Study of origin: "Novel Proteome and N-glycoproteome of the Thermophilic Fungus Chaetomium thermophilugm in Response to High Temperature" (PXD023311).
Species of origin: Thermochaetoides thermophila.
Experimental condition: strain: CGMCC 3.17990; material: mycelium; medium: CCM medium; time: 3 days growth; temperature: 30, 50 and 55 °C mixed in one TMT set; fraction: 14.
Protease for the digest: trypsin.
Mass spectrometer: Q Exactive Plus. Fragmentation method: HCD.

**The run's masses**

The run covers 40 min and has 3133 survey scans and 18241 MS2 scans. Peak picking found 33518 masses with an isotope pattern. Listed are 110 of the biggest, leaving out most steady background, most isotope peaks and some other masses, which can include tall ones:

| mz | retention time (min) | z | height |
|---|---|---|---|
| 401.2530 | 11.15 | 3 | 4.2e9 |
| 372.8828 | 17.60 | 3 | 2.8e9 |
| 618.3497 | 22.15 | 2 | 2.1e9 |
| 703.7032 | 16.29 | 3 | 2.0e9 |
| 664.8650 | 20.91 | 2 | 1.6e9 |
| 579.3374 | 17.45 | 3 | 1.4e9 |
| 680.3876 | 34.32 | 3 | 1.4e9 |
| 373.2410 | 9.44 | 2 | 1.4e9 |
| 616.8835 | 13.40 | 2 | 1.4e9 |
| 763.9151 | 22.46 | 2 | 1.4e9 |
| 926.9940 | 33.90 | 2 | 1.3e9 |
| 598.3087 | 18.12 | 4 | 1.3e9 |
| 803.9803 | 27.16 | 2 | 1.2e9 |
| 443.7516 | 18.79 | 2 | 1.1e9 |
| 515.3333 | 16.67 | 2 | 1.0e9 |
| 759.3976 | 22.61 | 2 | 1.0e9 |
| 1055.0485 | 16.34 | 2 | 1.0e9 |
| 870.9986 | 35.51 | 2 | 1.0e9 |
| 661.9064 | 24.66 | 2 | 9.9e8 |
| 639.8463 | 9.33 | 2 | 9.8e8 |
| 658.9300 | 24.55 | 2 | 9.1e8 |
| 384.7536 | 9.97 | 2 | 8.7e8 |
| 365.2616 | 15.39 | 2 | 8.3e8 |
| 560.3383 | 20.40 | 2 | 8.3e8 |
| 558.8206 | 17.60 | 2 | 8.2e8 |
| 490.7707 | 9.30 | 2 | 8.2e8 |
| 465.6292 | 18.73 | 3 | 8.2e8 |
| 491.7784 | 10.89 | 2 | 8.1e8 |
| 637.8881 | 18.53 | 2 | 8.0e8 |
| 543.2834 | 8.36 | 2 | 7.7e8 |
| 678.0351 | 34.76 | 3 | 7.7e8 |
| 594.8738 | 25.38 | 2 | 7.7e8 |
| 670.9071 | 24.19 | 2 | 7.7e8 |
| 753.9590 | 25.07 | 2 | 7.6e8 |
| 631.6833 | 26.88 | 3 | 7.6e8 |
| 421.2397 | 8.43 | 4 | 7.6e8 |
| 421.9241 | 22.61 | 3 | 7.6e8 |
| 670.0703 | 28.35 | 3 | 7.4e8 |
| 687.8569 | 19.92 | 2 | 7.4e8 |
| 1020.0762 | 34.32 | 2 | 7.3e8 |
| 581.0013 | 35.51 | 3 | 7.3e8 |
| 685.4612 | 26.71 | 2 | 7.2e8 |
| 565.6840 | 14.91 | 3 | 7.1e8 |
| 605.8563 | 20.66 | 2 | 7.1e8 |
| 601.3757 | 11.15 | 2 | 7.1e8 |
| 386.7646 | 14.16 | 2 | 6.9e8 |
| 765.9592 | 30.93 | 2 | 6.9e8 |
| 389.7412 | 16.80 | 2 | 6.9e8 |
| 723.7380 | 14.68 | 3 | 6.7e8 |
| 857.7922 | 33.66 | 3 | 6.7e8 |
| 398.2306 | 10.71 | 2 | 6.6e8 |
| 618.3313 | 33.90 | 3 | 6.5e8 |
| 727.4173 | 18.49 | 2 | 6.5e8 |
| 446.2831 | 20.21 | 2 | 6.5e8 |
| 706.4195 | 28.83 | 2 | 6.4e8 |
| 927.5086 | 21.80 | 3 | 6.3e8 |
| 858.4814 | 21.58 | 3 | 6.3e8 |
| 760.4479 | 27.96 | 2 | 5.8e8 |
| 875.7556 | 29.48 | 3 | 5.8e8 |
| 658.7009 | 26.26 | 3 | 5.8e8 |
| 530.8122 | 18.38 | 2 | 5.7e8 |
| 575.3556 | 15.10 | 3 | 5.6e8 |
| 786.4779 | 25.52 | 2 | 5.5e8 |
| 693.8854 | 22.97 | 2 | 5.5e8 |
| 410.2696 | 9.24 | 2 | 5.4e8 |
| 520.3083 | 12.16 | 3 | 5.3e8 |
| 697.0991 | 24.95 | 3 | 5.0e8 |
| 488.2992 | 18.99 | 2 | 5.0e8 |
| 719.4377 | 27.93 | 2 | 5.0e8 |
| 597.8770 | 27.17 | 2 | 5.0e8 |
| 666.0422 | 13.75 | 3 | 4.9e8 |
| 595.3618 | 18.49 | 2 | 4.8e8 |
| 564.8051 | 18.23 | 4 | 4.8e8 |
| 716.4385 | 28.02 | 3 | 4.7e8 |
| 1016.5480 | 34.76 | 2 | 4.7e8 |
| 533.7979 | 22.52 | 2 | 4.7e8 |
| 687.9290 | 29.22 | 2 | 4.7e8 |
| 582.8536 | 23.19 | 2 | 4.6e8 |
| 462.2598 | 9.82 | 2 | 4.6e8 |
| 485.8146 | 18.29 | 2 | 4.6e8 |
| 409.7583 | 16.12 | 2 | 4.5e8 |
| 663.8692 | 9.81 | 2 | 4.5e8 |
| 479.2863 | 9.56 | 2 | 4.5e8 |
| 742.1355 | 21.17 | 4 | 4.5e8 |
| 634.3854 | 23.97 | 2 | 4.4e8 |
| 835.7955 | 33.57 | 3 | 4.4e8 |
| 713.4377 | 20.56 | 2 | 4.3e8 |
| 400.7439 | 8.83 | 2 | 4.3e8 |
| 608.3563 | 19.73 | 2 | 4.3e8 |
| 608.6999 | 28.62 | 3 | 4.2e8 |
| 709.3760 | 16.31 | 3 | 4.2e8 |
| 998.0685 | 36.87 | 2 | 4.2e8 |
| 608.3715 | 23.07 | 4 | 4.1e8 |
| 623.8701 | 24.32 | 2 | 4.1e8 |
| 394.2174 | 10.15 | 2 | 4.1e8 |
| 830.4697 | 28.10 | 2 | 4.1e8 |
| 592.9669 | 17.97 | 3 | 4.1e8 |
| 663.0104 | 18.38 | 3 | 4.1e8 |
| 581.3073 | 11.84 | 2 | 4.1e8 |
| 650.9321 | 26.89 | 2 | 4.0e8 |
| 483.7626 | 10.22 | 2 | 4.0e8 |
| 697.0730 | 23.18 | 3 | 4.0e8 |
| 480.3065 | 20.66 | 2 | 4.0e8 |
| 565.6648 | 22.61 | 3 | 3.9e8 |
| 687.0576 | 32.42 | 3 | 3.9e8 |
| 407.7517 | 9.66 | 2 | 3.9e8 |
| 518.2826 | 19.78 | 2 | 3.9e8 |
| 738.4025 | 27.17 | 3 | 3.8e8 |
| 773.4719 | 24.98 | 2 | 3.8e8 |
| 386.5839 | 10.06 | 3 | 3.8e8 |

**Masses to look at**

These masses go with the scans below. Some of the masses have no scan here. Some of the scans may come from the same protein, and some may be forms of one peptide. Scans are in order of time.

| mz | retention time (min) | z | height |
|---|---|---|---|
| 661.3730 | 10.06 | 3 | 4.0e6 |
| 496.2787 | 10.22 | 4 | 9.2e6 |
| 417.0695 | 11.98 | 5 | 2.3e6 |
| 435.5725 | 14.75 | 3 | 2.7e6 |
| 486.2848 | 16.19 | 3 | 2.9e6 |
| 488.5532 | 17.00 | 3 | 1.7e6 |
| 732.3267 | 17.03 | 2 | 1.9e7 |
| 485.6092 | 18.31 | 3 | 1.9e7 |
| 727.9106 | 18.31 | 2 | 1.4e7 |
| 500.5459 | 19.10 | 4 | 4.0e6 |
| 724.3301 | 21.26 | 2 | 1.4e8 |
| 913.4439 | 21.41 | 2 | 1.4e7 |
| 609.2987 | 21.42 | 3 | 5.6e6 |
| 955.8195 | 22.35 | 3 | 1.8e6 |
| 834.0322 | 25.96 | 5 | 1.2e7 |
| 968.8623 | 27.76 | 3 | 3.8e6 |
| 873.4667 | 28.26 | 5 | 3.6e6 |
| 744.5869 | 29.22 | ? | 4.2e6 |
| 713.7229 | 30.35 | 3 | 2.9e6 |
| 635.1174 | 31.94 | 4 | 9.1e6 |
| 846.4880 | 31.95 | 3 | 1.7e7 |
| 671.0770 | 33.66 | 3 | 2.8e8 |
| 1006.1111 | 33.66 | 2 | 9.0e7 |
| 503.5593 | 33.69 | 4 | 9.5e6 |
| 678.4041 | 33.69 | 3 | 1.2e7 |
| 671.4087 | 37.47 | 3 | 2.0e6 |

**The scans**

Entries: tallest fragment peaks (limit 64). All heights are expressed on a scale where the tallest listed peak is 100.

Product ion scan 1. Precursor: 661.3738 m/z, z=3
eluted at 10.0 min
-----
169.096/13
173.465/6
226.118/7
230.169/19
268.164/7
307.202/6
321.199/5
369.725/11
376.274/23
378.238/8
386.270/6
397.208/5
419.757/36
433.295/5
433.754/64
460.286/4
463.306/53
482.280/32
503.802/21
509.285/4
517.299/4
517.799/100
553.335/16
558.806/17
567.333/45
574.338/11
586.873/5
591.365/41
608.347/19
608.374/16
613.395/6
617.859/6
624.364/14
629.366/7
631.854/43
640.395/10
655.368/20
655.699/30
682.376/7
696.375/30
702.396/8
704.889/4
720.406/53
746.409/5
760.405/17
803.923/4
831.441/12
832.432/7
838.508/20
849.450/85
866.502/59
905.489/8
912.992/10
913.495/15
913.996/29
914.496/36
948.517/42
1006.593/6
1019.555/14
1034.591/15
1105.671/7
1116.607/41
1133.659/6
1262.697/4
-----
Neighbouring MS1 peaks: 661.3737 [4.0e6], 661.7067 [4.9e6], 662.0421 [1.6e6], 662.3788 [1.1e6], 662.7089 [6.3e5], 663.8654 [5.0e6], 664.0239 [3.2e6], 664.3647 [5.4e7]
Identified fragments: 169.096 int AP | 226.118 int PQ | 230.169 intact tag | 268.164 int PAV | 321.199 b4++ | 369.725 b5++ | 376.274 y1 | 386.270 b1 | 397.208 int PAVE | 433.754 b6++ | 463.306 y2 | 482.280 b7++ | 509.285 b8-NH3++ | 517.799 b8++ | 558.806 y8++ | 567.333 b9++ | 574.338 y3-NH3 | 591.365 y3 | 624.364 b4-NH3 | 631.854 b10++ | 655.368 precursor-H2O+++ | 655.699 precursor-NH3+++ | 696.375 b11++ | 702.396 y4-H2O | 720.406 y4 | 760.405 b12++ | 803.923 b13++ | 831.441 y5-H2O | 838.508 a6 | 849.450 y5 | 866.502 b6 | 948.517 y6 | 1006.593 a8 | 1019.555 y7 | 1034.591 b8 | 1105.671 a9 | 1116.607 y8 | 1133.659 b9 | 1262.697 b10
Candidate: (+229.16)-RPSAPQPAVEEQSK(+229.16), secure
Source protein: Cytoplasmic 60S subunit biogenesis factor REI1 homolog (CTHT_0044240, G0S920, Chaetomium thermophilum)

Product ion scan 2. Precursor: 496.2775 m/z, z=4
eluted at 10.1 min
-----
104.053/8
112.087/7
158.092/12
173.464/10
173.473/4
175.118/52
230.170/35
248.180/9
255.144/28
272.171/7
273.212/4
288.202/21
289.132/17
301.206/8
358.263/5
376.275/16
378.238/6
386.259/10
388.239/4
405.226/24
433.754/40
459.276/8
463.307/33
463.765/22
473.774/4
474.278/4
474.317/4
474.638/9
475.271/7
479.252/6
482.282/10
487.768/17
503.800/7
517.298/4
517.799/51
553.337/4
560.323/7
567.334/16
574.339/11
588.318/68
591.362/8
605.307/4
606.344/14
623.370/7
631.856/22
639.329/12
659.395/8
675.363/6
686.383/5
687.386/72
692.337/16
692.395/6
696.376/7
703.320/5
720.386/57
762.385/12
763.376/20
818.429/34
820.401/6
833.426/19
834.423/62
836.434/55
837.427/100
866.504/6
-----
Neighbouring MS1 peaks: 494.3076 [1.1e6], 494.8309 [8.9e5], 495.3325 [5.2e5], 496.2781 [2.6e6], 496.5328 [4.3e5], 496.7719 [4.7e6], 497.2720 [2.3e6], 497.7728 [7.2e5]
The same neutral mass as scan 1, in a different charge state and at about the same time. Recurring here: scan 1's b7++, b8++, b9++, b10++, b11++, y1, y2 and y3.
Identified fragments: 112.087 imm R-NH3 | 230.170 intact tag | 358.263 y1-H2O | 376.275 y1 | 433.754 b6++ | 463.307 y2 | 482.282 b7++ | 517.799 b8++ | 567.334 b9++ | 574.339 y3-NH3 | 591.362 y3 | 631.856 b10++ | 696.376 b11++ | 866.504 b6
Candidate: (+229.16)-RPSAPQPAVEEQSK(+229.16), probable
Source protein: Cytoplasmic 60S subunit biogenesis factor REI1 homolog (CTHT_0044240, G0S920, Chaetomium thermophilum)

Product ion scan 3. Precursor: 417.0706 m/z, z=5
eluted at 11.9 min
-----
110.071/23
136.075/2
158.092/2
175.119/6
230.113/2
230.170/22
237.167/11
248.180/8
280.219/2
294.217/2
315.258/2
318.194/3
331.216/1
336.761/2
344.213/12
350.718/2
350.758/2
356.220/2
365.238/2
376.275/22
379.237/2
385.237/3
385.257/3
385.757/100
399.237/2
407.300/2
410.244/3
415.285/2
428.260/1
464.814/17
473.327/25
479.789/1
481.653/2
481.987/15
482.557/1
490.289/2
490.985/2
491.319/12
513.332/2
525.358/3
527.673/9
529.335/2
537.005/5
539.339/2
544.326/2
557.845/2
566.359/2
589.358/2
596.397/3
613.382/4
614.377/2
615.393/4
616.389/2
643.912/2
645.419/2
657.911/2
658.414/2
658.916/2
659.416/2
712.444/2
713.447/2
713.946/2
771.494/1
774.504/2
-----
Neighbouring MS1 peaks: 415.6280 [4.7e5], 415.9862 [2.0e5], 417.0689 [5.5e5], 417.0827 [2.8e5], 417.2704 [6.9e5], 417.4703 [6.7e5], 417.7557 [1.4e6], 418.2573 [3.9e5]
Identified fragments: 110.071 imm H | 230.170 intact tag | 237.167 y2++ | 294.217 b1++ | 350.758 b2++ | 376.275 y1 | 385.237 y6+++ | 407.300 b3++ | 464.814 b4++ | 473.327 y2 | 491.319 b7+++ | 529.335 b5++ | 537.005 b8+++ | 544.326 int EGK(+229.16) | 557.845 b6++
Candidate: (+229.16)-K(+229.16)ILDEGK(+229.16)HPK(+229.16), secure
Source protein: Tyrosine--tRNA ligase (CTHT_0045260, G0S9B8, Chaetomium thermophilum)

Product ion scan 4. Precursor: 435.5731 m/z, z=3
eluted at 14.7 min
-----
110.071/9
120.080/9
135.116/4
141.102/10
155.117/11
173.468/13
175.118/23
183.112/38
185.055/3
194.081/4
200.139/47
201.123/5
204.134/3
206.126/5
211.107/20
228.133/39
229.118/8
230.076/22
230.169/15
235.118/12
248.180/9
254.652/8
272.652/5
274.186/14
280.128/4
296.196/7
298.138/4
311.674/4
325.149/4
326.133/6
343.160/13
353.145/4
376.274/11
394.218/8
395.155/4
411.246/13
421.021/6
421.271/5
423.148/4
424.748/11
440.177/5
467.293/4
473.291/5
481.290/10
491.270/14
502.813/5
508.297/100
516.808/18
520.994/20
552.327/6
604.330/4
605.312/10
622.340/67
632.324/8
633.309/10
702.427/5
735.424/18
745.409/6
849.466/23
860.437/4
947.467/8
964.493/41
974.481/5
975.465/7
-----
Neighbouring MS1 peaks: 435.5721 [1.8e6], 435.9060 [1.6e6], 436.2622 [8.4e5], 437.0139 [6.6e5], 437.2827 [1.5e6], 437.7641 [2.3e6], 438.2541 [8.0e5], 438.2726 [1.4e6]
Identified fragments: 110.071 imm H | 175.118 y1 | 200.139 a2 | 201.123 int ID-CO | 206.126 y3++ | 211.107 b2-NH3 | 228.133 b2 | 229.118 int ID | 230.076 int DN | 235.118 int PH | 254.652 y4++ | 274.186 y2 | 311.674 y5++ | 343.160 int NID | 394.218 y3-NH3 | 411.246 y3 | 491.270 y4-NH3 | 508.297 y4 | 605.312 y5-NH3 | 622.340 y5 | 735.424 y6 | 849.466 y7 | 947.467 y8-NH3 | 964.493 y8
Candidate: LNIDNINPHVR, secure
Source protein: Glutamate pyruvate transaminase (CTHT_0044020, G0S8Z8, Chaetomium thermophilum)

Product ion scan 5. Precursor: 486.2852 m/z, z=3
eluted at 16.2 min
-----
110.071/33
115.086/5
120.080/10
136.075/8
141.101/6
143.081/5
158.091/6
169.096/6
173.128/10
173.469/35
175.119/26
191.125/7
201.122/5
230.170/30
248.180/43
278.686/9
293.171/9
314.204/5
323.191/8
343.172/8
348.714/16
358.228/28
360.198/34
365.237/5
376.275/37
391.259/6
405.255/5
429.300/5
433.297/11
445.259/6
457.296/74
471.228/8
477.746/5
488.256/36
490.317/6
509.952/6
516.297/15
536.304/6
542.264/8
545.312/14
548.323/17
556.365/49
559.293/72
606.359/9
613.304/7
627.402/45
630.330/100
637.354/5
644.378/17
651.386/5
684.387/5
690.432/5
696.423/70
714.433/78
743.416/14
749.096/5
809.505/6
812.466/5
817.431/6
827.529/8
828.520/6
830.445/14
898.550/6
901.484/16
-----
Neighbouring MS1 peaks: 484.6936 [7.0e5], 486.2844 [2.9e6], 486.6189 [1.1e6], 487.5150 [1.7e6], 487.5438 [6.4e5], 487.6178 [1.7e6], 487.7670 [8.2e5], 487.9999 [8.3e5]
Identified fragments: 115.086 int AA-CO | 143.081 int AA | 158.091 y1-NH3 | 173.128 int SL-CO | 175.119 y1 | 201.122 int SL | 230.170 intact tag | 343.172 y3-NH3 | 358.228 b1 | 360.198 y3 | 429.300 a2 | 457.296 b2 | 471.228 y4-NH3 | 488.256 y4 | 542.264 y5-NH3 | 556.365 b3 | 559.293 y5 | 613.304 y6-NH3 | 627.402 b4 | 630.330 y6 | 696.423 b5-H2O | 714.433 b5 | 743.416 y7 | 809.505 b6-H2O | 830.445 y8 | 898.550 b7 | 901.484 y9
Candidate: (+229.16)-QVVASLAAQGQR, secure
Source protein: Sulfite reductase [NADPH] flavoprotein component-like protein (CTHT_0043350, G0S8T8, Chaetomium thermophilum)

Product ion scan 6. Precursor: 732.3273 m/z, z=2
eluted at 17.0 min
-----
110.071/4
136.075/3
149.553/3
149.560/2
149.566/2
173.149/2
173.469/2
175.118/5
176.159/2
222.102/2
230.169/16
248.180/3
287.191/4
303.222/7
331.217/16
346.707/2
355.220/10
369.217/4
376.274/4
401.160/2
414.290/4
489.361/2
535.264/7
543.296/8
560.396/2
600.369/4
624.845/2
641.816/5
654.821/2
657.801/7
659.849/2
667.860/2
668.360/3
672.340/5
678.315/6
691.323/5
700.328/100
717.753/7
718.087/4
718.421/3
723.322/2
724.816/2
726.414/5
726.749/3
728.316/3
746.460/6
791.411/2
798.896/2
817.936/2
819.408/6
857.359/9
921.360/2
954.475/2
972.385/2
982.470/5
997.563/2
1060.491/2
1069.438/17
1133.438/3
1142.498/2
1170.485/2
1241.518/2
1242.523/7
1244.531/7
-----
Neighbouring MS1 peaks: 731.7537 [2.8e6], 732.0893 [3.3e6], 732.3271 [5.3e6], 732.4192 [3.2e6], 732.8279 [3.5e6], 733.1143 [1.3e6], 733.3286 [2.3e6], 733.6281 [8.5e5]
Identified fragments: 136.075 imm Y | 175.118 y1 | 230.169 intact tag | 303.222 a1 | 331.217 b1 | 543.296 b3 | 672.340 b4 | 700.328 precursor-CH4SO++ | 723.322 precursor-H2O++ | 728.316 y5-CH4SO | 791.411 a5 | 819.408 b5 | 857.359 y6-CH4SO | 921.360 y6 | 954.475 a6 | 972.385 y7-CH4SO | 982.470 b6 | 1069.438 y8-CH4SO | 1133.438 y8 | 1142.498 b7
Candidate: (+229.16)-TPDEFYC(+57.02)M(+15.99)R, secure
Source protein: Glutamate pyruvate transaminase (CTHT_0044020, G0S8Z8, Chaetomium thermophilum)

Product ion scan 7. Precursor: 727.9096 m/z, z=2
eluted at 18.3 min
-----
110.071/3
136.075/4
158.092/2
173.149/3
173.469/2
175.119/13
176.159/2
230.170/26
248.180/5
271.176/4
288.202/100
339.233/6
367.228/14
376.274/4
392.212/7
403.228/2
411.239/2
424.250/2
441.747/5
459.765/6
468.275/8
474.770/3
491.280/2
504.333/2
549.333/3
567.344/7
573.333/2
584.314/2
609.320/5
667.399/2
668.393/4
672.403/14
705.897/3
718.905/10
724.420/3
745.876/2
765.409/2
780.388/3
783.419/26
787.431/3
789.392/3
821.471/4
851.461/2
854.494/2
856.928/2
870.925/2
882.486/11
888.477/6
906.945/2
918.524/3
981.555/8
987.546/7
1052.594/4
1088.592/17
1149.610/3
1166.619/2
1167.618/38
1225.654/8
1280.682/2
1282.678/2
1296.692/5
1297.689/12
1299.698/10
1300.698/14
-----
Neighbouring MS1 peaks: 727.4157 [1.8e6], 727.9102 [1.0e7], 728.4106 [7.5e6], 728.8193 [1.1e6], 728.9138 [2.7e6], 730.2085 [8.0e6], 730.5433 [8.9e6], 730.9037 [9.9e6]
Identified fragments: 110.071 imm H | 158.092 y1-NH3 | 175.119 y1 | 230.170 intact tag | 271.176 y2-NH3 | 288.202 y2 | 339.233 a1 | 367.228 b1 | 392.212 b5++ | 403.228 y3 | 441.747 b6++ | 468.275 b2 | 491.280 b7++ | 549.333 b3-H2O | 567.344 b3 | 573.333 y5 | 584.314 b9++ | 668.393 b4 | 672.403 y6 | 718.905 precursor-H2O++ | 765.409 b5-H2O | 783.419 b5 | 787.431 y7 | 854.494 a6 | 882.486 b6 | 888.477 y8 | 981.555 b7 | 987.546 y9 | 1052.594 b8 | 1088.592 y10 | 1149.610 b9-H2O | 1167.618 b9
Candidate: (+229.16)-HTVTDVVADIR, secure
Source protein: Fumarylacetoacetase-like C-terminal domain-containing protein (CTHT_0057330, G0SCI3, Chaetomium thermophilum)

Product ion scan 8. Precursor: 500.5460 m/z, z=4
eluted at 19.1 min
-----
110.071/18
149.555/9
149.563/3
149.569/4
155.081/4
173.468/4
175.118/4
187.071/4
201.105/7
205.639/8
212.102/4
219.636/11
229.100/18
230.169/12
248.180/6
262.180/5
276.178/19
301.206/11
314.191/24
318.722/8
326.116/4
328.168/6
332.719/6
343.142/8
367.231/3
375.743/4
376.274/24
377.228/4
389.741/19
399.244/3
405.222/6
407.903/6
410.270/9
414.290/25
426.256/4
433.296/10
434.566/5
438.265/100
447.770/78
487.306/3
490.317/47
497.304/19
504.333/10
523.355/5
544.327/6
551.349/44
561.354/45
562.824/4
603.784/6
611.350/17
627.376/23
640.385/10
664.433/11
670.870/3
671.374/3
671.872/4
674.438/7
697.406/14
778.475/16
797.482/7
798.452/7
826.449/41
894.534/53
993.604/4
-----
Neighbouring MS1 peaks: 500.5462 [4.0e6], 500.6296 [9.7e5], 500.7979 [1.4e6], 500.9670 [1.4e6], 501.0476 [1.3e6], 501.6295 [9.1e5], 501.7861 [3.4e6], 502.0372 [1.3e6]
Identified fragments: 110.071 imm H | 155.081 int PG | 201.105 int PM-CO | 212.102 int NP | 219.636 b2++ | 229.100 int PM | 230.169 intact tag | 276.178 b3++ | 301.206 b1 | 314.191 y4++ | 328.168 int PMV | 332.719 b4++ | 343.142 int NPM | 367.231 int VPGL | 376.274 y1 | 389.741 b5++ | 399.244 y6++ | 405.222 int PGLH | 407.903 y10+++ | 410.270 a2 | 433.296 y2 | 438.265 b2 | 447.770 y7++ | 490.317 y3 | 497.304 y8++ | 523.355 a3 | 551.349 b3 | 562.824 y9++ | 611.350 y10++ | 627.376 y4 | 664.433 b4 | 778.475 b5 | 797.482 y6 | 894.534 y7 | 993.604 y8
Candidate: (+229.16)-AHLLNPMVPGLHGGK(+229.16), secure
Source protein: Tyrosine--tRNA ligase (CTHT_0045260, G0S9B8, Chaetomium thermophilum)

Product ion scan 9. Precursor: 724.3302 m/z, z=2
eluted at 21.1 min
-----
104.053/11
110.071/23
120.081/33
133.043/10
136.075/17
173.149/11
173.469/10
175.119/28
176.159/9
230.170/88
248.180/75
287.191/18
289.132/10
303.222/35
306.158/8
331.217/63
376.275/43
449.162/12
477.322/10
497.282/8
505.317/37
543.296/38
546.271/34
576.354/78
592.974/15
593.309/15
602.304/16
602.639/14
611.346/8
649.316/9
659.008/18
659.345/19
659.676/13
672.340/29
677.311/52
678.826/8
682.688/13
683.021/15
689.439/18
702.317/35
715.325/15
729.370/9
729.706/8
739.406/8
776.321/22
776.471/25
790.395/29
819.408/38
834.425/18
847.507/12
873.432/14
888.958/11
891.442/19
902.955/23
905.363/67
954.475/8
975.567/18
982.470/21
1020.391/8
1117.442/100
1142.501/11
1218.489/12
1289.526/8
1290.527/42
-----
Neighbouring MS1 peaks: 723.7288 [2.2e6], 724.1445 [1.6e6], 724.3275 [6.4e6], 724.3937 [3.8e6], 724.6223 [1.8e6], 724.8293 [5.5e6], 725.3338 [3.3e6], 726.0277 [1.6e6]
Relative to scan 6, the neutral mass is about 15.99 Da lighter. Recurring here: that scan's b1, b3, b4, b5, b6, b7 and y1. Shifted by that mass: that scan's y6 to 905.363, y8 to 1117.442.
Identified fragments: 104.053 imm M | 120.081 imm F | 133.043 imm C(cam) | 136.075 imm Y | 175.119 y1 | 230.170 intact tag | 289.132 y2-NH3 | 303.222 a1 | 306.158 y2 | 331.217 b1 | 449.162 y3-NH3 | 543.296 b3 | 672.340 b4 | 715.325 precursor-H2O++ | 776.321 y5 | 819.408 b5 | 905.363 y6 | 954.475 a6 | 982.470 b6 | 1020.391 y7 | 1117.442 y8 | 1142.501 b7
Candidate: (+229.16)-TPDEFYC(+57.02)MR, secure
Source protein: Glutamate pyruvate transaminase (CTHT_0044020, G0S8Z8, Chaetomium thermophilum)

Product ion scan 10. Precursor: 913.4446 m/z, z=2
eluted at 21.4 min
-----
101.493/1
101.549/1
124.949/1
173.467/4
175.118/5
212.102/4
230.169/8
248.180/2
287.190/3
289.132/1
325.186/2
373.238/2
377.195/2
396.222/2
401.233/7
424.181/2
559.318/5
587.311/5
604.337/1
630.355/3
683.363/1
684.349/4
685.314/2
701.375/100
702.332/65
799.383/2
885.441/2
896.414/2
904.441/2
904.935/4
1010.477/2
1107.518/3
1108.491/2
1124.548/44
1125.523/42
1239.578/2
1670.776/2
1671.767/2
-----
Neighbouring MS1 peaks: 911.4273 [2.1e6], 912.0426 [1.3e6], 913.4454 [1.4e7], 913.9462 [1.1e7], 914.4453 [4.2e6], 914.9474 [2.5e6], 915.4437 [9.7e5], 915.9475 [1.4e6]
Identified fragments: 175.118 y1 | 212.102 int PN | 230.169 intact tag | 287.190 b1 | 289.132 y2-NH3 | 325.186 int PNI | 373.238 a2 | 377.195 y3 | 396.222 int PNIA | 401.233 b2 | 424.181 int DPNP | 559.318 a3 | 587.311 b3 | 684.349 y6-NH3 | 685.314 b4-NH3 | 701.375 y6 | 702.332 b4 | 896.414 b6-NH3 | 904.441 precursor-H2O++ | 904.935 precursor-NH3++ | 1010.477 b7 | 1108.491 b8-NH3 | 1124.548 y10 | 1125.523 b8 | 1239.578 y11
Candidate: (+229.16)-GNWDPNPDPNIAMR, secure
Source protein: D-amino-acid oxidase-like protein (CTHT_0037050, G0S7P3, Chaetomium thermophilum)

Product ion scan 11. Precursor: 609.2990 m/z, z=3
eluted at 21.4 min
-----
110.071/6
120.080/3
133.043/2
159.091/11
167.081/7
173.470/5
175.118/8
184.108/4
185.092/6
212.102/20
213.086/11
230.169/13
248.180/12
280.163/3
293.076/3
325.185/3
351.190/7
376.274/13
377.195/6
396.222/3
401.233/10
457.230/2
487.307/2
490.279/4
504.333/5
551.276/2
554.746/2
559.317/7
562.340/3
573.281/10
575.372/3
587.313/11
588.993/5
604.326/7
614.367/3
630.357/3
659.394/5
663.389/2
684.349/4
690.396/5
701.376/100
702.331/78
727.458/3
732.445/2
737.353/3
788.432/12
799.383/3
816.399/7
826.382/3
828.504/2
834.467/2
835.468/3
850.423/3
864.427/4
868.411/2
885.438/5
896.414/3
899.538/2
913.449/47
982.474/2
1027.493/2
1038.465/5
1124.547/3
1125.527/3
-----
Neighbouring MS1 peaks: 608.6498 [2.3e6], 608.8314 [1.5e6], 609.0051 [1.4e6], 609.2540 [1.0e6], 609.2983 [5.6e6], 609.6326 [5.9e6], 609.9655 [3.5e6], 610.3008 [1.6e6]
Same neutral mass as scan 10, at another charge and at about the same time. Shared peaks include that scan's b2, b3, b4, y1, y3, y6 and y10.
Identified fragments: 159.091 imm W | 175.118 y1 | 184.108 int PN-CO | 185.092 int DP-CO | 212.102 int PN | 213.086 int DP | 230.169 intact tag | 325.185 int PNI | 351.190 y6++ | 377.195 y3 | 396.222 int PNIA | 401.233 b2 | 457.230 y8++ | 490.279 y4 | 559.317 a3 | 587.313 b3 | 604.326 y5 | 684.349 y6-NH3 | 701.376 y6 | 702.331 b4 | 799.383 b5 | 816.399 y7 | 896.414 b6-NH3 | 913.449 precursor++ | 1027.493 y9 | 1124.547 y10
Candidate: (+229.16)-GNWDPNPDPNIAMR, secure
Source protein: D-amino-acid oxidase-like protein (CTHT_0037050, G0S7P3, Chaetomium thermophilum)

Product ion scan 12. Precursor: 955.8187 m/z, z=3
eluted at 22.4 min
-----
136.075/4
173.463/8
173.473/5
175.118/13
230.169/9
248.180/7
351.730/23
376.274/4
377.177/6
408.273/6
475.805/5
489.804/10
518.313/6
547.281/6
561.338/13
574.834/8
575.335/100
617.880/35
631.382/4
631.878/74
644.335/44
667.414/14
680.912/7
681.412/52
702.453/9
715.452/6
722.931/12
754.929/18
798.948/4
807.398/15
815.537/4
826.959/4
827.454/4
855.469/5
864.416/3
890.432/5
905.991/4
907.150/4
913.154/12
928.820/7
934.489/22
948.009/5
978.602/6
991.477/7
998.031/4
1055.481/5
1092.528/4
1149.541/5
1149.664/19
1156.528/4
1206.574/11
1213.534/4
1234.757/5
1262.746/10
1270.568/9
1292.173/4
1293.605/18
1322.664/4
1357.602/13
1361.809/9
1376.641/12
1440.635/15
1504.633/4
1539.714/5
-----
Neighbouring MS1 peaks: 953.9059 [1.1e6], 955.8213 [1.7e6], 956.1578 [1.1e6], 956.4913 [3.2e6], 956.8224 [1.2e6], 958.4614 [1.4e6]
Identified fragments: 136.075 imm Y | 175.118 y1 | 230.169 intact tag | 351.730 b2++ | 377.177 y3 | 408.273 b3++ | 489.804 b4++ | 518.313 b5++ | 547.281 y5 | 575.335 b6++ | 631.878 b7++ | 644.335 y6 | 681.412 b8++ | 702.453 b2 | 754.929 b9++ | 807.398 y7 | 815.537 b3 | 826.959 b11++ | 827.454 b11++ M+1 | 855.469 b12++ | 890.432 y8-CH4SO | 905.991 b13++ | 934.489 precursor-CH4SO+++ | 948.009 b14-NH3++ | 978.602 b4 | 991.477 y9-CH4SO | 1055.481 y9 | 1092.528 y10-CH4SO | 1149.664 b6 | 1156.528 y10 | 1206.574 y12-CH4SO | 1234.757 a7 | 1262.746 b7 | 1270.568 y12 | 1293.605 y13-CH4SO | 1357.602 y13 | 1361.809 b8 | 1440.635 y14-CH4SO | 1504.633 y14 | 1539.714 y15-CH4SO
Candidate: (+229.16)-K(+229.16)DLYGNIVM(+15.99)SGGTTM(+15.99)YPGLSDR, secure
Source protein: Actin (CTHT_0062070, G0SE15, Chaetomium thermophilum)

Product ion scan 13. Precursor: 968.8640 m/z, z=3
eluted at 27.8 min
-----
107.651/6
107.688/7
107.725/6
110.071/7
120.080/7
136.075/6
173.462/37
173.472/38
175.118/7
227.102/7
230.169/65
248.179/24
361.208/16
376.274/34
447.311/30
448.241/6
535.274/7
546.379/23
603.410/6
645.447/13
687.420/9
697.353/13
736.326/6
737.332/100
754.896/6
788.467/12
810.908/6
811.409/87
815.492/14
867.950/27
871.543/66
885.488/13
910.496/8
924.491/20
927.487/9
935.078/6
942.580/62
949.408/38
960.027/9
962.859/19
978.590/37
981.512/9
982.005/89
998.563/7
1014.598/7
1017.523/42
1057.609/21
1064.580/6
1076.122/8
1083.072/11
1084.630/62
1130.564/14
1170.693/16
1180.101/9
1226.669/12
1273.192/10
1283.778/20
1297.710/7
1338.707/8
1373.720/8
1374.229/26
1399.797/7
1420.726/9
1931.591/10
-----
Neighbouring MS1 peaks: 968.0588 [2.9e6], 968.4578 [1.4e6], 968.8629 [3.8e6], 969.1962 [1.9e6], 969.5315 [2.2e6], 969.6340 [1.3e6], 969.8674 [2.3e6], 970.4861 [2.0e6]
Identified fragments: 227.102 int PE | 230.169 intact tag | 361.208 b1 | 376.274 y1 | 447.311 y2 | 448.241 b2 | 535.274 b3 | 546.379 y3 | 645.447 y4 | 697.353 b9++ | 737.332 b5 | 811.409 b11++ | 867.950 b12++ | 871.543 y6 | 885.488 int PDSK(+229.16)ID | 924.491 b13++ | 935.078 y13++ | 942.580 y7 | 949.408 b7 | 962.859 precursor-H2O+++ | 978.590 y14++ | 982.005 b14++ | 1017.523 b15++ | 1057.609 y8 | 1076.122 y16-NH3++ | 1084.630 y16++ | 1130.564 b17++ | 1170.693 y9 | 1180.101 b18++ | 1283.778 y10
Candidate: (+229.16)-MSSSDPDSK(+229.16)IDLLDAPEVVAK(+229.16), secure
Source protein: Tyrosine--tRNA ligase (CTHT_0045260, G0S9B8, Chaetomium thermophilum)

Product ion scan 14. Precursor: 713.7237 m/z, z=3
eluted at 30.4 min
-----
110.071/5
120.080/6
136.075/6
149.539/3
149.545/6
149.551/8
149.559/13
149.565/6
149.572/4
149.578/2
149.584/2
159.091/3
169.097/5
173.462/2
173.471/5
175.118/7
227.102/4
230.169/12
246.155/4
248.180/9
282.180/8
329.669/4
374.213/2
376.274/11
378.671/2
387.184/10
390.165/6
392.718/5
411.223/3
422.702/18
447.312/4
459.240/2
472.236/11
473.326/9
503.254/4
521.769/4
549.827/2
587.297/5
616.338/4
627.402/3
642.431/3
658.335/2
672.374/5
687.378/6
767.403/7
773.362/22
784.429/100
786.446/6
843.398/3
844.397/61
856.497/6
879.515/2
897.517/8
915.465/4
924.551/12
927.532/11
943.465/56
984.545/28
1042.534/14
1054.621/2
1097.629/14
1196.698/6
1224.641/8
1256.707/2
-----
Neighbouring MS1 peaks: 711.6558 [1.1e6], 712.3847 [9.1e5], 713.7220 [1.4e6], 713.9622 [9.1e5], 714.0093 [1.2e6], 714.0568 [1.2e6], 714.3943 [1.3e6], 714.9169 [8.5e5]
Identified fragments: 169.097 int PA | 175.118 y1 | 230.169 intact tag | 246.155 y2 | 282.180 int LPA | 374.213 y3 | 392.718 y7++ | 411.223 int PALE | 459.240 b2 | 503.254 y4 | 587.297 b3 | 616.338 y5 | 658.335 b4 | 687.378 y6 | 767.403 y7-NH3 | 773.362 b5 | 784.429 y7 | 844.397 b6 | 897.517 y8 | 915.465 a7 | 943.465 b7 | 984.545 y9 | 1042.534 b8 | 1097.629 y10 | 1196.698 y11 | 1224.641 b10-H2O
Candidate: (+229.16)-NDQADAVVLSLPALEQAR, secure
Source protein: Sulfite reductase [NADPH] flavoprotein component-like protein (CTHT_0043350, G0S8T8, Chaetomium thermophilum)

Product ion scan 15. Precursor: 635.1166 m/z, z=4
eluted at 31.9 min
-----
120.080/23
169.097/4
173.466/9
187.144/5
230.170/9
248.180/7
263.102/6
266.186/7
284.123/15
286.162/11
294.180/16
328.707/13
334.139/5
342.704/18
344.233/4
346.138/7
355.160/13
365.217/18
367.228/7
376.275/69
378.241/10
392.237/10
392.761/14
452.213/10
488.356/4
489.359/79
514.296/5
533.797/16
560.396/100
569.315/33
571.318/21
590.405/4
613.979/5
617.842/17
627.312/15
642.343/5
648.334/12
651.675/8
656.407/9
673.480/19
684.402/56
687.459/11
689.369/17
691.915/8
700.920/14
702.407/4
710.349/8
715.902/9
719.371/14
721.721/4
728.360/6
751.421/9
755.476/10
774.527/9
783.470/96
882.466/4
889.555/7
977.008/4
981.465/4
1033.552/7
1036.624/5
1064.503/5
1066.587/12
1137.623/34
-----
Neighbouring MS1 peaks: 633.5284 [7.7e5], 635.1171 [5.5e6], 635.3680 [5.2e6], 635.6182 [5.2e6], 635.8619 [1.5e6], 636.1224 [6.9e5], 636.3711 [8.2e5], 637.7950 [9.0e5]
Identified fragments: 120.080 imm F | 169.097 int PA | 230.170 intact tag | 263.102 int FD | 284.123 int PAD | 286.162 b3++ | 294.180 int PPV | 334.139 int AFD | 342.704 b4++ | 355.160 int PADA | 365.217 int APPV | 367.228 b1 | 376.275 y1 | 392.237 b5++ | 452.213 int PADAP | 489.359 y2 | 514.296 b2 | 533.797 b8++ | 560.396 y3 | 569.315 b9++ | 571.318 b3 | 617.842 b10++ | 627.312 int PPVAFD | 656.407 a4 | 673.480 y4 | 684.402 b4 | 691.915 y11-H2O++ | 700.920 y11++ | 715.902 b12++ | 751.421 b13++ | 755.476 a5 | 774.527 y5 | 783.470 b5 | 882.466 b15++ | 889.555 y6 | 1036.624 y7 | 1066.587 b8 | 1137.623 b9
Candidate: (+229.16)-HFGLVPADAPPVAFDTLAIK(+229.16), secure
Source protein: Glycine cleavage system P protein (CTHT_0010930, G0S0R1, Chaetomium thermophilum)

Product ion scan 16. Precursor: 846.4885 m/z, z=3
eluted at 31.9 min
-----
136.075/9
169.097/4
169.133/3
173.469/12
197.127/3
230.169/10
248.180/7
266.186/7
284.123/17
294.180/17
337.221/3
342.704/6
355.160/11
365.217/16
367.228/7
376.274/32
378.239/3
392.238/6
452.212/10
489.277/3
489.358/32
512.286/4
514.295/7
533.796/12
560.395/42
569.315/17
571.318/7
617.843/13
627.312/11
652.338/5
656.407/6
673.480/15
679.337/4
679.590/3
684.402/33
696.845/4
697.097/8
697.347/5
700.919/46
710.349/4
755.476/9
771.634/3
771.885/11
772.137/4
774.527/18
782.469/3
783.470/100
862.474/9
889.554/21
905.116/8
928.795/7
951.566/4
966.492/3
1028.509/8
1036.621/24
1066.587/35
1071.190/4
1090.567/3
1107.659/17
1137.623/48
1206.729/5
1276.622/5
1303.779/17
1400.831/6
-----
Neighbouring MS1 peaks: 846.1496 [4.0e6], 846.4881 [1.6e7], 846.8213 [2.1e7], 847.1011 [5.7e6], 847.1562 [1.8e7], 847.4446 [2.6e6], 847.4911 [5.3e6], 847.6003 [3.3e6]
The same neutral mass as scan 15, at another charge and at about the same time. Recurring here: scan 15's y1, y2, y3, y4, y5, y6, y7 and y11++.
Identified fragments: 169.097 int PA | 169.133 int VP-CO | 197.127 int VP | 230.169 intact tag | 284.123 int PAD | 294.180 int PPV | 342.704 b4++ | 355.160 int PADA | 365.217 int APPV | 367.228 b1 | 376.274 y1 | 392.238 b5++ | 452.212 int PADAP | 489.358 y2 | 512.286 int PPVAF | 514.295 b2 | 533.796 b8++ | 560.395 y3 | 569.315 b9++ | 571.318 b3 | 617.843 b10++ | 627.312 int PPVAFD | 656.407 a4 | 673.480 y4 | 684.402 b4 | 700.919 y11++ | 755.476 a5 | 774.527 y5 | 783.470 b5 | 889.554 y6 | 951.566 b7 | 1036.621 y7 | 1066.587 b8 | 1107.659 y8 | 1137.623 b9 | 1206.729 y9 | 1303.779 y10 | 1400.831 y11
Candidate: (+229.16)-HFGLVPADAPPVAFDTLAIK(+229.16), secure
Source protein: Glycine cleavage system P protein (CTHT_0010930, G0S0R1, Chaetomium thermophilum)

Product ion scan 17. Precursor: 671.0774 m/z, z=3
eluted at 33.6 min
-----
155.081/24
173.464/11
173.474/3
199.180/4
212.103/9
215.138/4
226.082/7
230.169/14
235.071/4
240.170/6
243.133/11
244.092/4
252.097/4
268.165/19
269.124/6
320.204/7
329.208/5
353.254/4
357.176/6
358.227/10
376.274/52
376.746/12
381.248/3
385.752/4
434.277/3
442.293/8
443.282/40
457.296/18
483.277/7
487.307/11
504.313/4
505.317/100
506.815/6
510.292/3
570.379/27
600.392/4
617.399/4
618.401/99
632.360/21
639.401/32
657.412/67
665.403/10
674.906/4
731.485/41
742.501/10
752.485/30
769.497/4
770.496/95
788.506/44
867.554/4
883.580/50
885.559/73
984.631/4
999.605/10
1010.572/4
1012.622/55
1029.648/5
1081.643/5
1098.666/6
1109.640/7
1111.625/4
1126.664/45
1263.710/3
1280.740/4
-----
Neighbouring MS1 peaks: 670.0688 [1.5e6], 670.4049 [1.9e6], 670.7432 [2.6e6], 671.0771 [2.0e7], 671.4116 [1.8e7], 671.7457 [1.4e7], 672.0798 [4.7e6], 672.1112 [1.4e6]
Identified fragments: 155.081 int PG | 212.103 int NP | 215.138 int LE-CO | 226.082 int EN-H2O | 230.169 intact tag | 243.133 int LE | 244.092 int EN | 268.165 int PGL | 269.124 int NPG | 357.176 int LEN | 358.227 b1 | 376.274 y1 | 381.248 int PGLL | 385.752 y5-H2O++ | 434.277 y6-H2O++ | 443.282 y6++ | 457.296 b2 | 487.307 y2-H2O | 505.317 y2 | 510.292 int PGLLE | 570.379 b3 | 600.392 y3-H2O | 618.401 y3 | 639.401 b4-H2O | 657.412 b4 | 665.403 precursor-NH3+++ | 731.485 y4 | 742.501 a5 | 752.485 b5-H2O | 770.496 b5 | 788.506 y5 | 867.554 y6-H2O | 883.580 b6 | 885.559 y6 | 984.631 a7 | 999.605 y7 | 1012.622 b7 | 1098.666 a8 | 1109.640 b8-NH3 | 1111.625 y8-NH3 | 1126.664 b8 | 1263.710 b10-NH3 | 1280.740 b10
Candidate: (+229.16)-QVLSILENPGLLEK(+229.16), secure
Source protein: Glutamate pyruvate transaminase (CTHT_0044020, G0S8Z8, Chaetomium thermophilum)

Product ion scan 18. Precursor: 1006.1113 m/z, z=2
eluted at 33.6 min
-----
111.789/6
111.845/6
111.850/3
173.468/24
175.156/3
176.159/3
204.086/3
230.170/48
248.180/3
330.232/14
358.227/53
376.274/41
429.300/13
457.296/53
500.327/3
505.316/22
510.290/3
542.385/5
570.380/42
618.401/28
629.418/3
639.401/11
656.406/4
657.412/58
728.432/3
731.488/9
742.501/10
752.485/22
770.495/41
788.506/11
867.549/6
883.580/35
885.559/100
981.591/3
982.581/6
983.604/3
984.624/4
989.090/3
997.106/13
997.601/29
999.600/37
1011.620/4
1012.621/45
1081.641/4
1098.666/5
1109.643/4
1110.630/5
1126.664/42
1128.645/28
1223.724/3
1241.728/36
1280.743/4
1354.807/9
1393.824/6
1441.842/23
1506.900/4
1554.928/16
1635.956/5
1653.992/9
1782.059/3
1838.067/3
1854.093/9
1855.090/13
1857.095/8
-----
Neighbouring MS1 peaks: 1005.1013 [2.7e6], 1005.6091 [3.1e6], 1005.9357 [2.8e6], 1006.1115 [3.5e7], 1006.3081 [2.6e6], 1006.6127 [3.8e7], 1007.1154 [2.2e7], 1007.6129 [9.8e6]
Same neutral mass as scan 17, in a different charge state and at about the same time. Shared peaks include scan 17's b10, y1, y2, y3, y4, y5, y6 and y7.
Identified fragments: 230.170 intact tag | 330.232 a1 | 358.227 b1 | 376.274 y1 | 429.300 a2 | 457.296 b2 | 505.316 y2 | 510.290 int PGLLE | 542.385 a3 | 570.380 b3 | 618.401 y3 | 629.418 a4 | 639.401 b4-H2O | 657.412 b4 | 731.488 y4 | 742.501 a5 | 752.485 b5-H2O | 770.495 b5 | 788.506 y5 | 867.549 y6-H2O | 883.580 b6 | 885.559 y6 | 981.591 y7-H2O | 982.581 y7-NH3 | 984.624 a7 | 997.106 precursor-H2O++ | 997.601 precursor-NH3++ | 999.600 y7 | 1012.621 b7 | 1098.666 a8 | 1109.643 b8-NH3 | 1110.630 y8-H2O | 1126.664 b8 | 1128.645 y8 | 1223.724 b9 | 1241.728 y9 | 1280.743 b10 | 1354.807 y10 | 1393.824 b11 | 1441.842 y11 | 1506.900 b12 | 1554.928 y12 | 1635.956 b13 | 1653.992 y13
Candidate: (+229.16)-QVLSILENPGLLEK(+229.16), secure
Source protein: Glutamate pyruvate transaminase (CTHT_0044020, G0S8Z8, Chaetomium thermophilum)

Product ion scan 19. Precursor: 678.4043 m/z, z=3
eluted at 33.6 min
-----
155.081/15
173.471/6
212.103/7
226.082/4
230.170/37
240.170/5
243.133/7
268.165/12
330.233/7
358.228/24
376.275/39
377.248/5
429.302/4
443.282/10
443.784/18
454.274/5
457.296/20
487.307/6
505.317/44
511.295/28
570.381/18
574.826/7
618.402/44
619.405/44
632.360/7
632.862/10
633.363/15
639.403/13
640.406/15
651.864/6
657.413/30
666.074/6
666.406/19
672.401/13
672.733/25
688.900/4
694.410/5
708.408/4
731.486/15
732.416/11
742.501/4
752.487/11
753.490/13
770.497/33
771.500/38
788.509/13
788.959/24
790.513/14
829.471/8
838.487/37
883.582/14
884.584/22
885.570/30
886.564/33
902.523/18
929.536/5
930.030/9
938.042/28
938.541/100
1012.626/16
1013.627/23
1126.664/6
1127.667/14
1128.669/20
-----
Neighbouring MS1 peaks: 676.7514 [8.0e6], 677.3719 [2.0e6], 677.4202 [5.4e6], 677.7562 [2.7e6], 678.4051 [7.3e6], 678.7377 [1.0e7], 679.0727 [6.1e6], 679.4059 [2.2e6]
Identified fragments: no ion series assigned
Candidate: unidentified

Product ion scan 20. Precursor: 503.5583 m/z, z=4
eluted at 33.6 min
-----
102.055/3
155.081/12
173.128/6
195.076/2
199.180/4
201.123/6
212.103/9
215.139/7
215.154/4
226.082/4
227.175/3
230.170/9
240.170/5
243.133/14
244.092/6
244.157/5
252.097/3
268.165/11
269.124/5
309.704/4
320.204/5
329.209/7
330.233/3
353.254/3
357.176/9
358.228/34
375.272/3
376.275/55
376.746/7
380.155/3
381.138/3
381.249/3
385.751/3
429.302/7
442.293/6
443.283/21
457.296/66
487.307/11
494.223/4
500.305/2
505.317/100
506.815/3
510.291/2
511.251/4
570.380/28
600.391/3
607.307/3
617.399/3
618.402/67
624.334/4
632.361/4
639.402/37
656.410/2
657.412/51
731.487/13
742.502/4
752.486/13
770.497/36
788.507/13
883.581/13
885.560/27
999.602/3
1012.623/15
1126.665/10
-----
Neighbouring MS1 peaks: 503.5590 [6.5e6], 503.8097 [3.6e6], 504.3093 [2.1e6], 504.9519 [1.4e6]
The same neutral mass as scan 18, in a different charge state and at about the same time. Shared peaks include that scan's b8, y1, y2, y3, y4, y5, y6 and y7.
Identified fragments: 102.055 imm E | 155.081 int PG | 173.128 int LS-CO | 199.180 int IL-CO | 201.123 int LS | 212.103 int NP | 215.139 int LE-CO | 226.082 int EN-H2O | 227.175 int IL | 230.170 intact tag | 243.133 int LE | 244.092 int EN | 244.157 y2-H2O++ | 268.165 int PGL | 269.124 int NPG | 309.704 y3++ | 330.233 a1 | 357.176 int LEN | 358.228 b1 | 376.275 y1 | 381.249 int PGLL | 385.751 y5-H2O++ | 429.302 a2 | 443.283 y6++ | 457.296 b2 | 487.307 y2-H2O | 500.305 y7++ | 505.317 y2 | 510.291 int PGLLE | 570.380 b3 | 600.391 y3-H2O | 618.402 y3 | 639.402 b4-H2O | 657.412 b4 | 731.487 y4 | 742.502 a5 | 752.486 b5-H2O | 770.497 b5 | 788.507 y5 | 883.581 b6 | 885.560 y6 | 999.602 y7 | 1012.623 b7 | 1126.665 b8
Candidate: (+229.16)-QVLSILENPGLLEK(+229.16), secure
Source protein: Glutamate pyruvate transaminase (CTHT_0044020, G0S8Z8, Chaetomium thermophilum)

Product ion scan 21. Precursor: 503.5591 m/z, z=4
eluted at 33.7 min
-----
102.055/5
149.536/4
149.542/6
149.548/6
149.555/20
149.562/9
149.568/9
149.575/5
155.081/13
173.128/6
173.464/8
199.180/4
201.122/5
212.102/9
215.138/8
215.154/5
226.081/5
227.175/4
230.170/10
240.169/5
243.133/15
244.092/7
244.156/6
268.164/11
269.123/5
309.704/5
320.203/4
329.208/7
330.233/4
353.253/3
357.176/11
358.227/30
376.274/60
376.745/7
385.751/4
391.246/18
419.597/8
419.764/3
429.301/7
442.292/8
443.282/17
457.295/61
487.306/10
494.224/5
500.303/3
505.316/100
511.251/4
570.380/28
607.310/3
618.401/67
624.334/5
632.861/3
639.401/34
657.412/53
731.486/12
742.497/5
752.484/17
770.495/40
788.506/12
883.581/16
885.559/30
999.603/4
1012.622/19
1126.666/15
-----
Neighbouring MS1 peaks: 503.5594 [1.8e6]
Same neutral mass as scan 18, in a different charge state and at about the same time. The peaks in common include scan 18's b8, y1, y2, y3, y4, y5, y6 and y7.
Identified fragments: 102.055 imm E | 155.081 int PG | 173.128 int LS-CO | 199.180 int IL-CO | 201.122 int LS | 212.102 int NP | 215.138 int LE-CO | 226.081 int EN-H2O | 227.175 int IL | 230.170 intact tag | 243.133 int LE | 244.092 int EN | 244.156 y2-H2O++ | 268.164 int PGL | 269.123 int NPG | 309.704 y3++ | 330.233 a1 | 357.176 int LEN | 358.227 b1 | 376.274 y1 | 385.751 y5-H2O++ | 429.301 a2 | 443.282 y6++ | 457.295 b2 | 487.306 y2-H2O | 500.303 y7++ | 505.316 y2 | 570.380 b3 | 618.401 y3 | 639.401 b4-H2O | 657.412 b4 | 731.486 y4 | 742.497 a5 | 752.484 b5-H2O | 770.495 b5 | 788.506 y5 | 883.581 b6 | 885.559 y6 | 999.603 y7 | 1012.622 b7 | 1126.666 b8
Candidate: (+229.16)-QVLSILENPGLLEK(+229.16), secure
Source protein: Glutamate pyruvate transaminase (CTHT_0044020, G0S8Z8, Chaetomium thermophilum)

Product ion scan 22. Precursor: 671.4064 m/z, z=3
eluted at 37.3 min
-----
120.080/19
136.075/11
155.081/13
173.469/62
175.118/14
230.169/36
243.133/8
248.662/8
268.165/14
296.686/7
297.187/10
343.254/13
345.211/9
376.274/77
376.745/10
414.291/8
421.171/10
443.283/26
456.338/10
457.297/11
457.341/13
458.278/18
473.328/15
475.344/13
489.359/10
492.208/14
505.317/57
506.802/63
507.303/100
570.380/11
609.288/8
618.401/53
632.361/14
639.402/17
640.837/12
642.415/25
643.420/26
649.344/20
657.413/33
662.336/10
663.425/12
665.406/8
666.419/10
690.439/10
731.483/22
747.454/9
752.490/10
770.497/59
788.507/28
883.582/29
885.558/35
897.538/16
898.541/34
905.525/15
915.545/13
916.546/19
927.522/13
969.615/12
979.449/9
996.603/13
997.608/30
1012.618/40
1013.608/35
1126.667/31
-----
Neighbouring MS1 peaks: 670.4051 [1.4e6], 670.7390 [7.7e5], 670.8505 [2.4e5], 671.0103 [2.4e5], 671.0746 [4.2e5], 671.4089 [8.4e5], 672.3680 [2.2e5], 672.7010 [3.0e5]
Identified fragments: 230.169 intact tag | 268.165 int PGL | 376.274 y1 | 443.283 y6++ | 457.297 b2 | 505.317 y2 | 570.380 b3 | 618.401 y3 | 639.402 b4-H2O | 657.413 b4 | 665.406 precursor-NH3+++ | 731.483 y4 | 752.490 b5-H2O | 770.497 b5 | 788.507 y5 | 883.582 b6 | 885.558 y6 | 1012.618 b7 | 1126.667 b8
Candidate: (+229.16)-QVLSILENPGLLEK(+229.16) with an M+1 precursor, favoured / (+229.16)-QVLSILEN(+0.98)PGLLEK(+229.16), outside chance
Deamidation and a 13C precursor both add about 1 Da.
Source protein: Glutamate pyruvate transaminase (CTHT_0044020, G0S8Z8, Chaetomium thermophilum)

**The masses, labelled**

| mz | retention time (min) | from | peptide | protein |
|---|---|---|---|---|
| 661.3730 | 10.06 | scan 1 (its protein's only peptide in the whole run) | (+229.16)-RPSAPQPAVEEQSK(+229.16) | CTHT_0044240 (rests on one peptide) |
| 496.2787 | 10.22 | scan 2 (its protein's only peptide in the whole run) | (+229.16)-RPSAPQPAVEEQSK(+229.16) | CTHT_0044240 (rests on one peptide) |
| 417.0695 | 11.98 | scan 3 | (+229.16)-K(+229.16)ILDEGK(+229.16)HPK(+229.16) | Tyrosine--tRNA ligase (G0S9B8) |
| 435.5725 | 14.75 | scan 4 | LNIDNINPHVR | Glutamate pyruvate transaminase (G0S8Z8) |
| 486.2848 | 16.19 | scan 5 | (+229.16)-QVVASLAAQGQR | Sulfite reductase [NADPH] flavoprotein component-like protein (G0S8T8) |
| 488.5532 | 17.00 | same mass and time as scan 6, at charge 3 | (+229.16)-TPDEFYC(+57.02)M(+15.99)R | Glutamate pyruvate transaminase (G0S8Z8) |
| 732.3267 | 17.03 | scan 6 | (+229.16)-TPDEFYC(+57.02)M(+15.99)R | Glutamate pyruvate transaminase (G0S8Z8) |
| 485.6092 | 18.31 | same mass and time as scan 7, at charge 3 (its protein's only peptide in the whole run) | (+229.16)-HTVTDVVADIR | Fumarylacetoacetase-like C-terminal domain-containing protein (G0SCI3) (rests on one peptide) |
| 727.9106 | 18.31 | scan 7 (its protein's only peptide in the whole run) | (+229.16)-HTVTDVVADIR | Fumarylacetoacetase-like C-terminal domain-containing protein (G0SCI3) (rests on one peptide) |
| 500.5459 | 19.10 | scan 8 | (+229.16)-AHLLNPMVPGLHGGK(+229.16) | Tyrosine--tRNA ligase (G0S9B8) |
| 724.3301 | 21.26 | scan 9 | (+229.16)-TPDEFYC(+57.02)MR | Glutamate pyruvate transaminase (G0S8Z8) |
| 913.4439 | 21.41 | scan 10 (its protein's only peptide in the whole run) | (+229.16)-GNWDPNPDPNIAMR | D-amino-acid oxidase-like protein (G0S7P3) (rests on one peptide) |
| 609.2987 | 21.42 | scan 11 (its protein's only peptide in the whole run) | (+229.16)-GNWDPNPDPNIAMR | D-amino-acid oxidase-like protein (G0S7P3) (rests on one peptide) |
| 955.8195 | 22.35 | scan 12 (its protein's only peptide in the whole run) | (+229.16)-K(+229.16)DLYGNIVM(+15.99)SGGTTM(+15.99)YPGLSDR | Actin (G0SE15) (rests on one peptide) |
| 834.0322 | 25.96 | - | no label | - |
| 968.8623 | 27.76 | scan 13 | (+229.16)-MSSSDPDSK(+229.16)IDLLDAPEVVAK(+229.16) | Tyrosine--tRNA ligase (G0S9B8) |
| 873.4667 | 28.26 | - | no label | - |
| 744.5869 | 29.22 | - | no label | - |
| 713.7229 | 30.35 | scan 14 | (+229.16)-NDQADAVVLSLPALEQAR | Sulfite reductase [NADPH] flavoprotein component-like protein (G0S8T8) |
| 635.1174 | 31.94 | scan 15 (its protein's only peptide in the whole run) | (+229.16)-HFGLVPADAPPVAFDTLAIK(+229.16) | Glycine cleavage system P protein (G0S0R1) (rests on one peptide) |
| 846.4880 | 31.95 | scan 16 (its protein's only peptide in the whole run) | (+229.16)-HFGLVPADAPPVAFDTLAIK(+229.16) | Glycine cleavage system P protein (G0S0R1) (rests on one peptide) |
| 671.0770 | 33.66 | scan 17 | (+229.16)-QVLSILENPGLLEK(+229.16) | Glutamate pyruvate transaminase (G0S8Z8) |
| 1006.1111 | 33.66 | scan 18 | (+229.16)-QVLSILENPGLLEK(+229.16) | Glutamate pyruvate transaminase (G0S8Z8) |
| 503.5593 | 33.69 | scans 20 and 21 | (+229.16)-QVLSILENPGLLEK(+229.16) | Glutamate pyruvate transaminase (G0S8Z8) |
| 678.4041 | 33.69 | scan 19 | no label | - |
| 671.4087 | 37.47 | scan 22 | (+229.16)-QVLSILENPGLLEK(+229.16) with an M+1 precursor (uncertain) | Glutamate pyruvate transaminase (G0S8Z8) |

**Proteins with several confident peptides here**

- Scans 3, 8 and 13: 3 peptides of Tyrosine--tRNA ligase (CTHT_0045260, G0S9B8, Chaetomium thermophilum). These scans cover residues 28-37 and 208-243 of its 399 residues.
- Scans 4, 6, 9, 17, 18, 20, 21 and 22: 3 peptides of Glutamate pyruvate transaminase (CTHT_0044020, G0S8Z8, Chaetomium thermophilum). These scans cover residues 11-21, 75-88 and 428-436 of its 488 residues.
- Scans 5 and 14: 2 peptides of Sulfite reductase [NADPH] flavoprotein component-like protein (CTHT_0043350, G0S8T8, Chaetomium thermophilum). These scans cover residues 273-284 and 380-397 of its 1530 residues.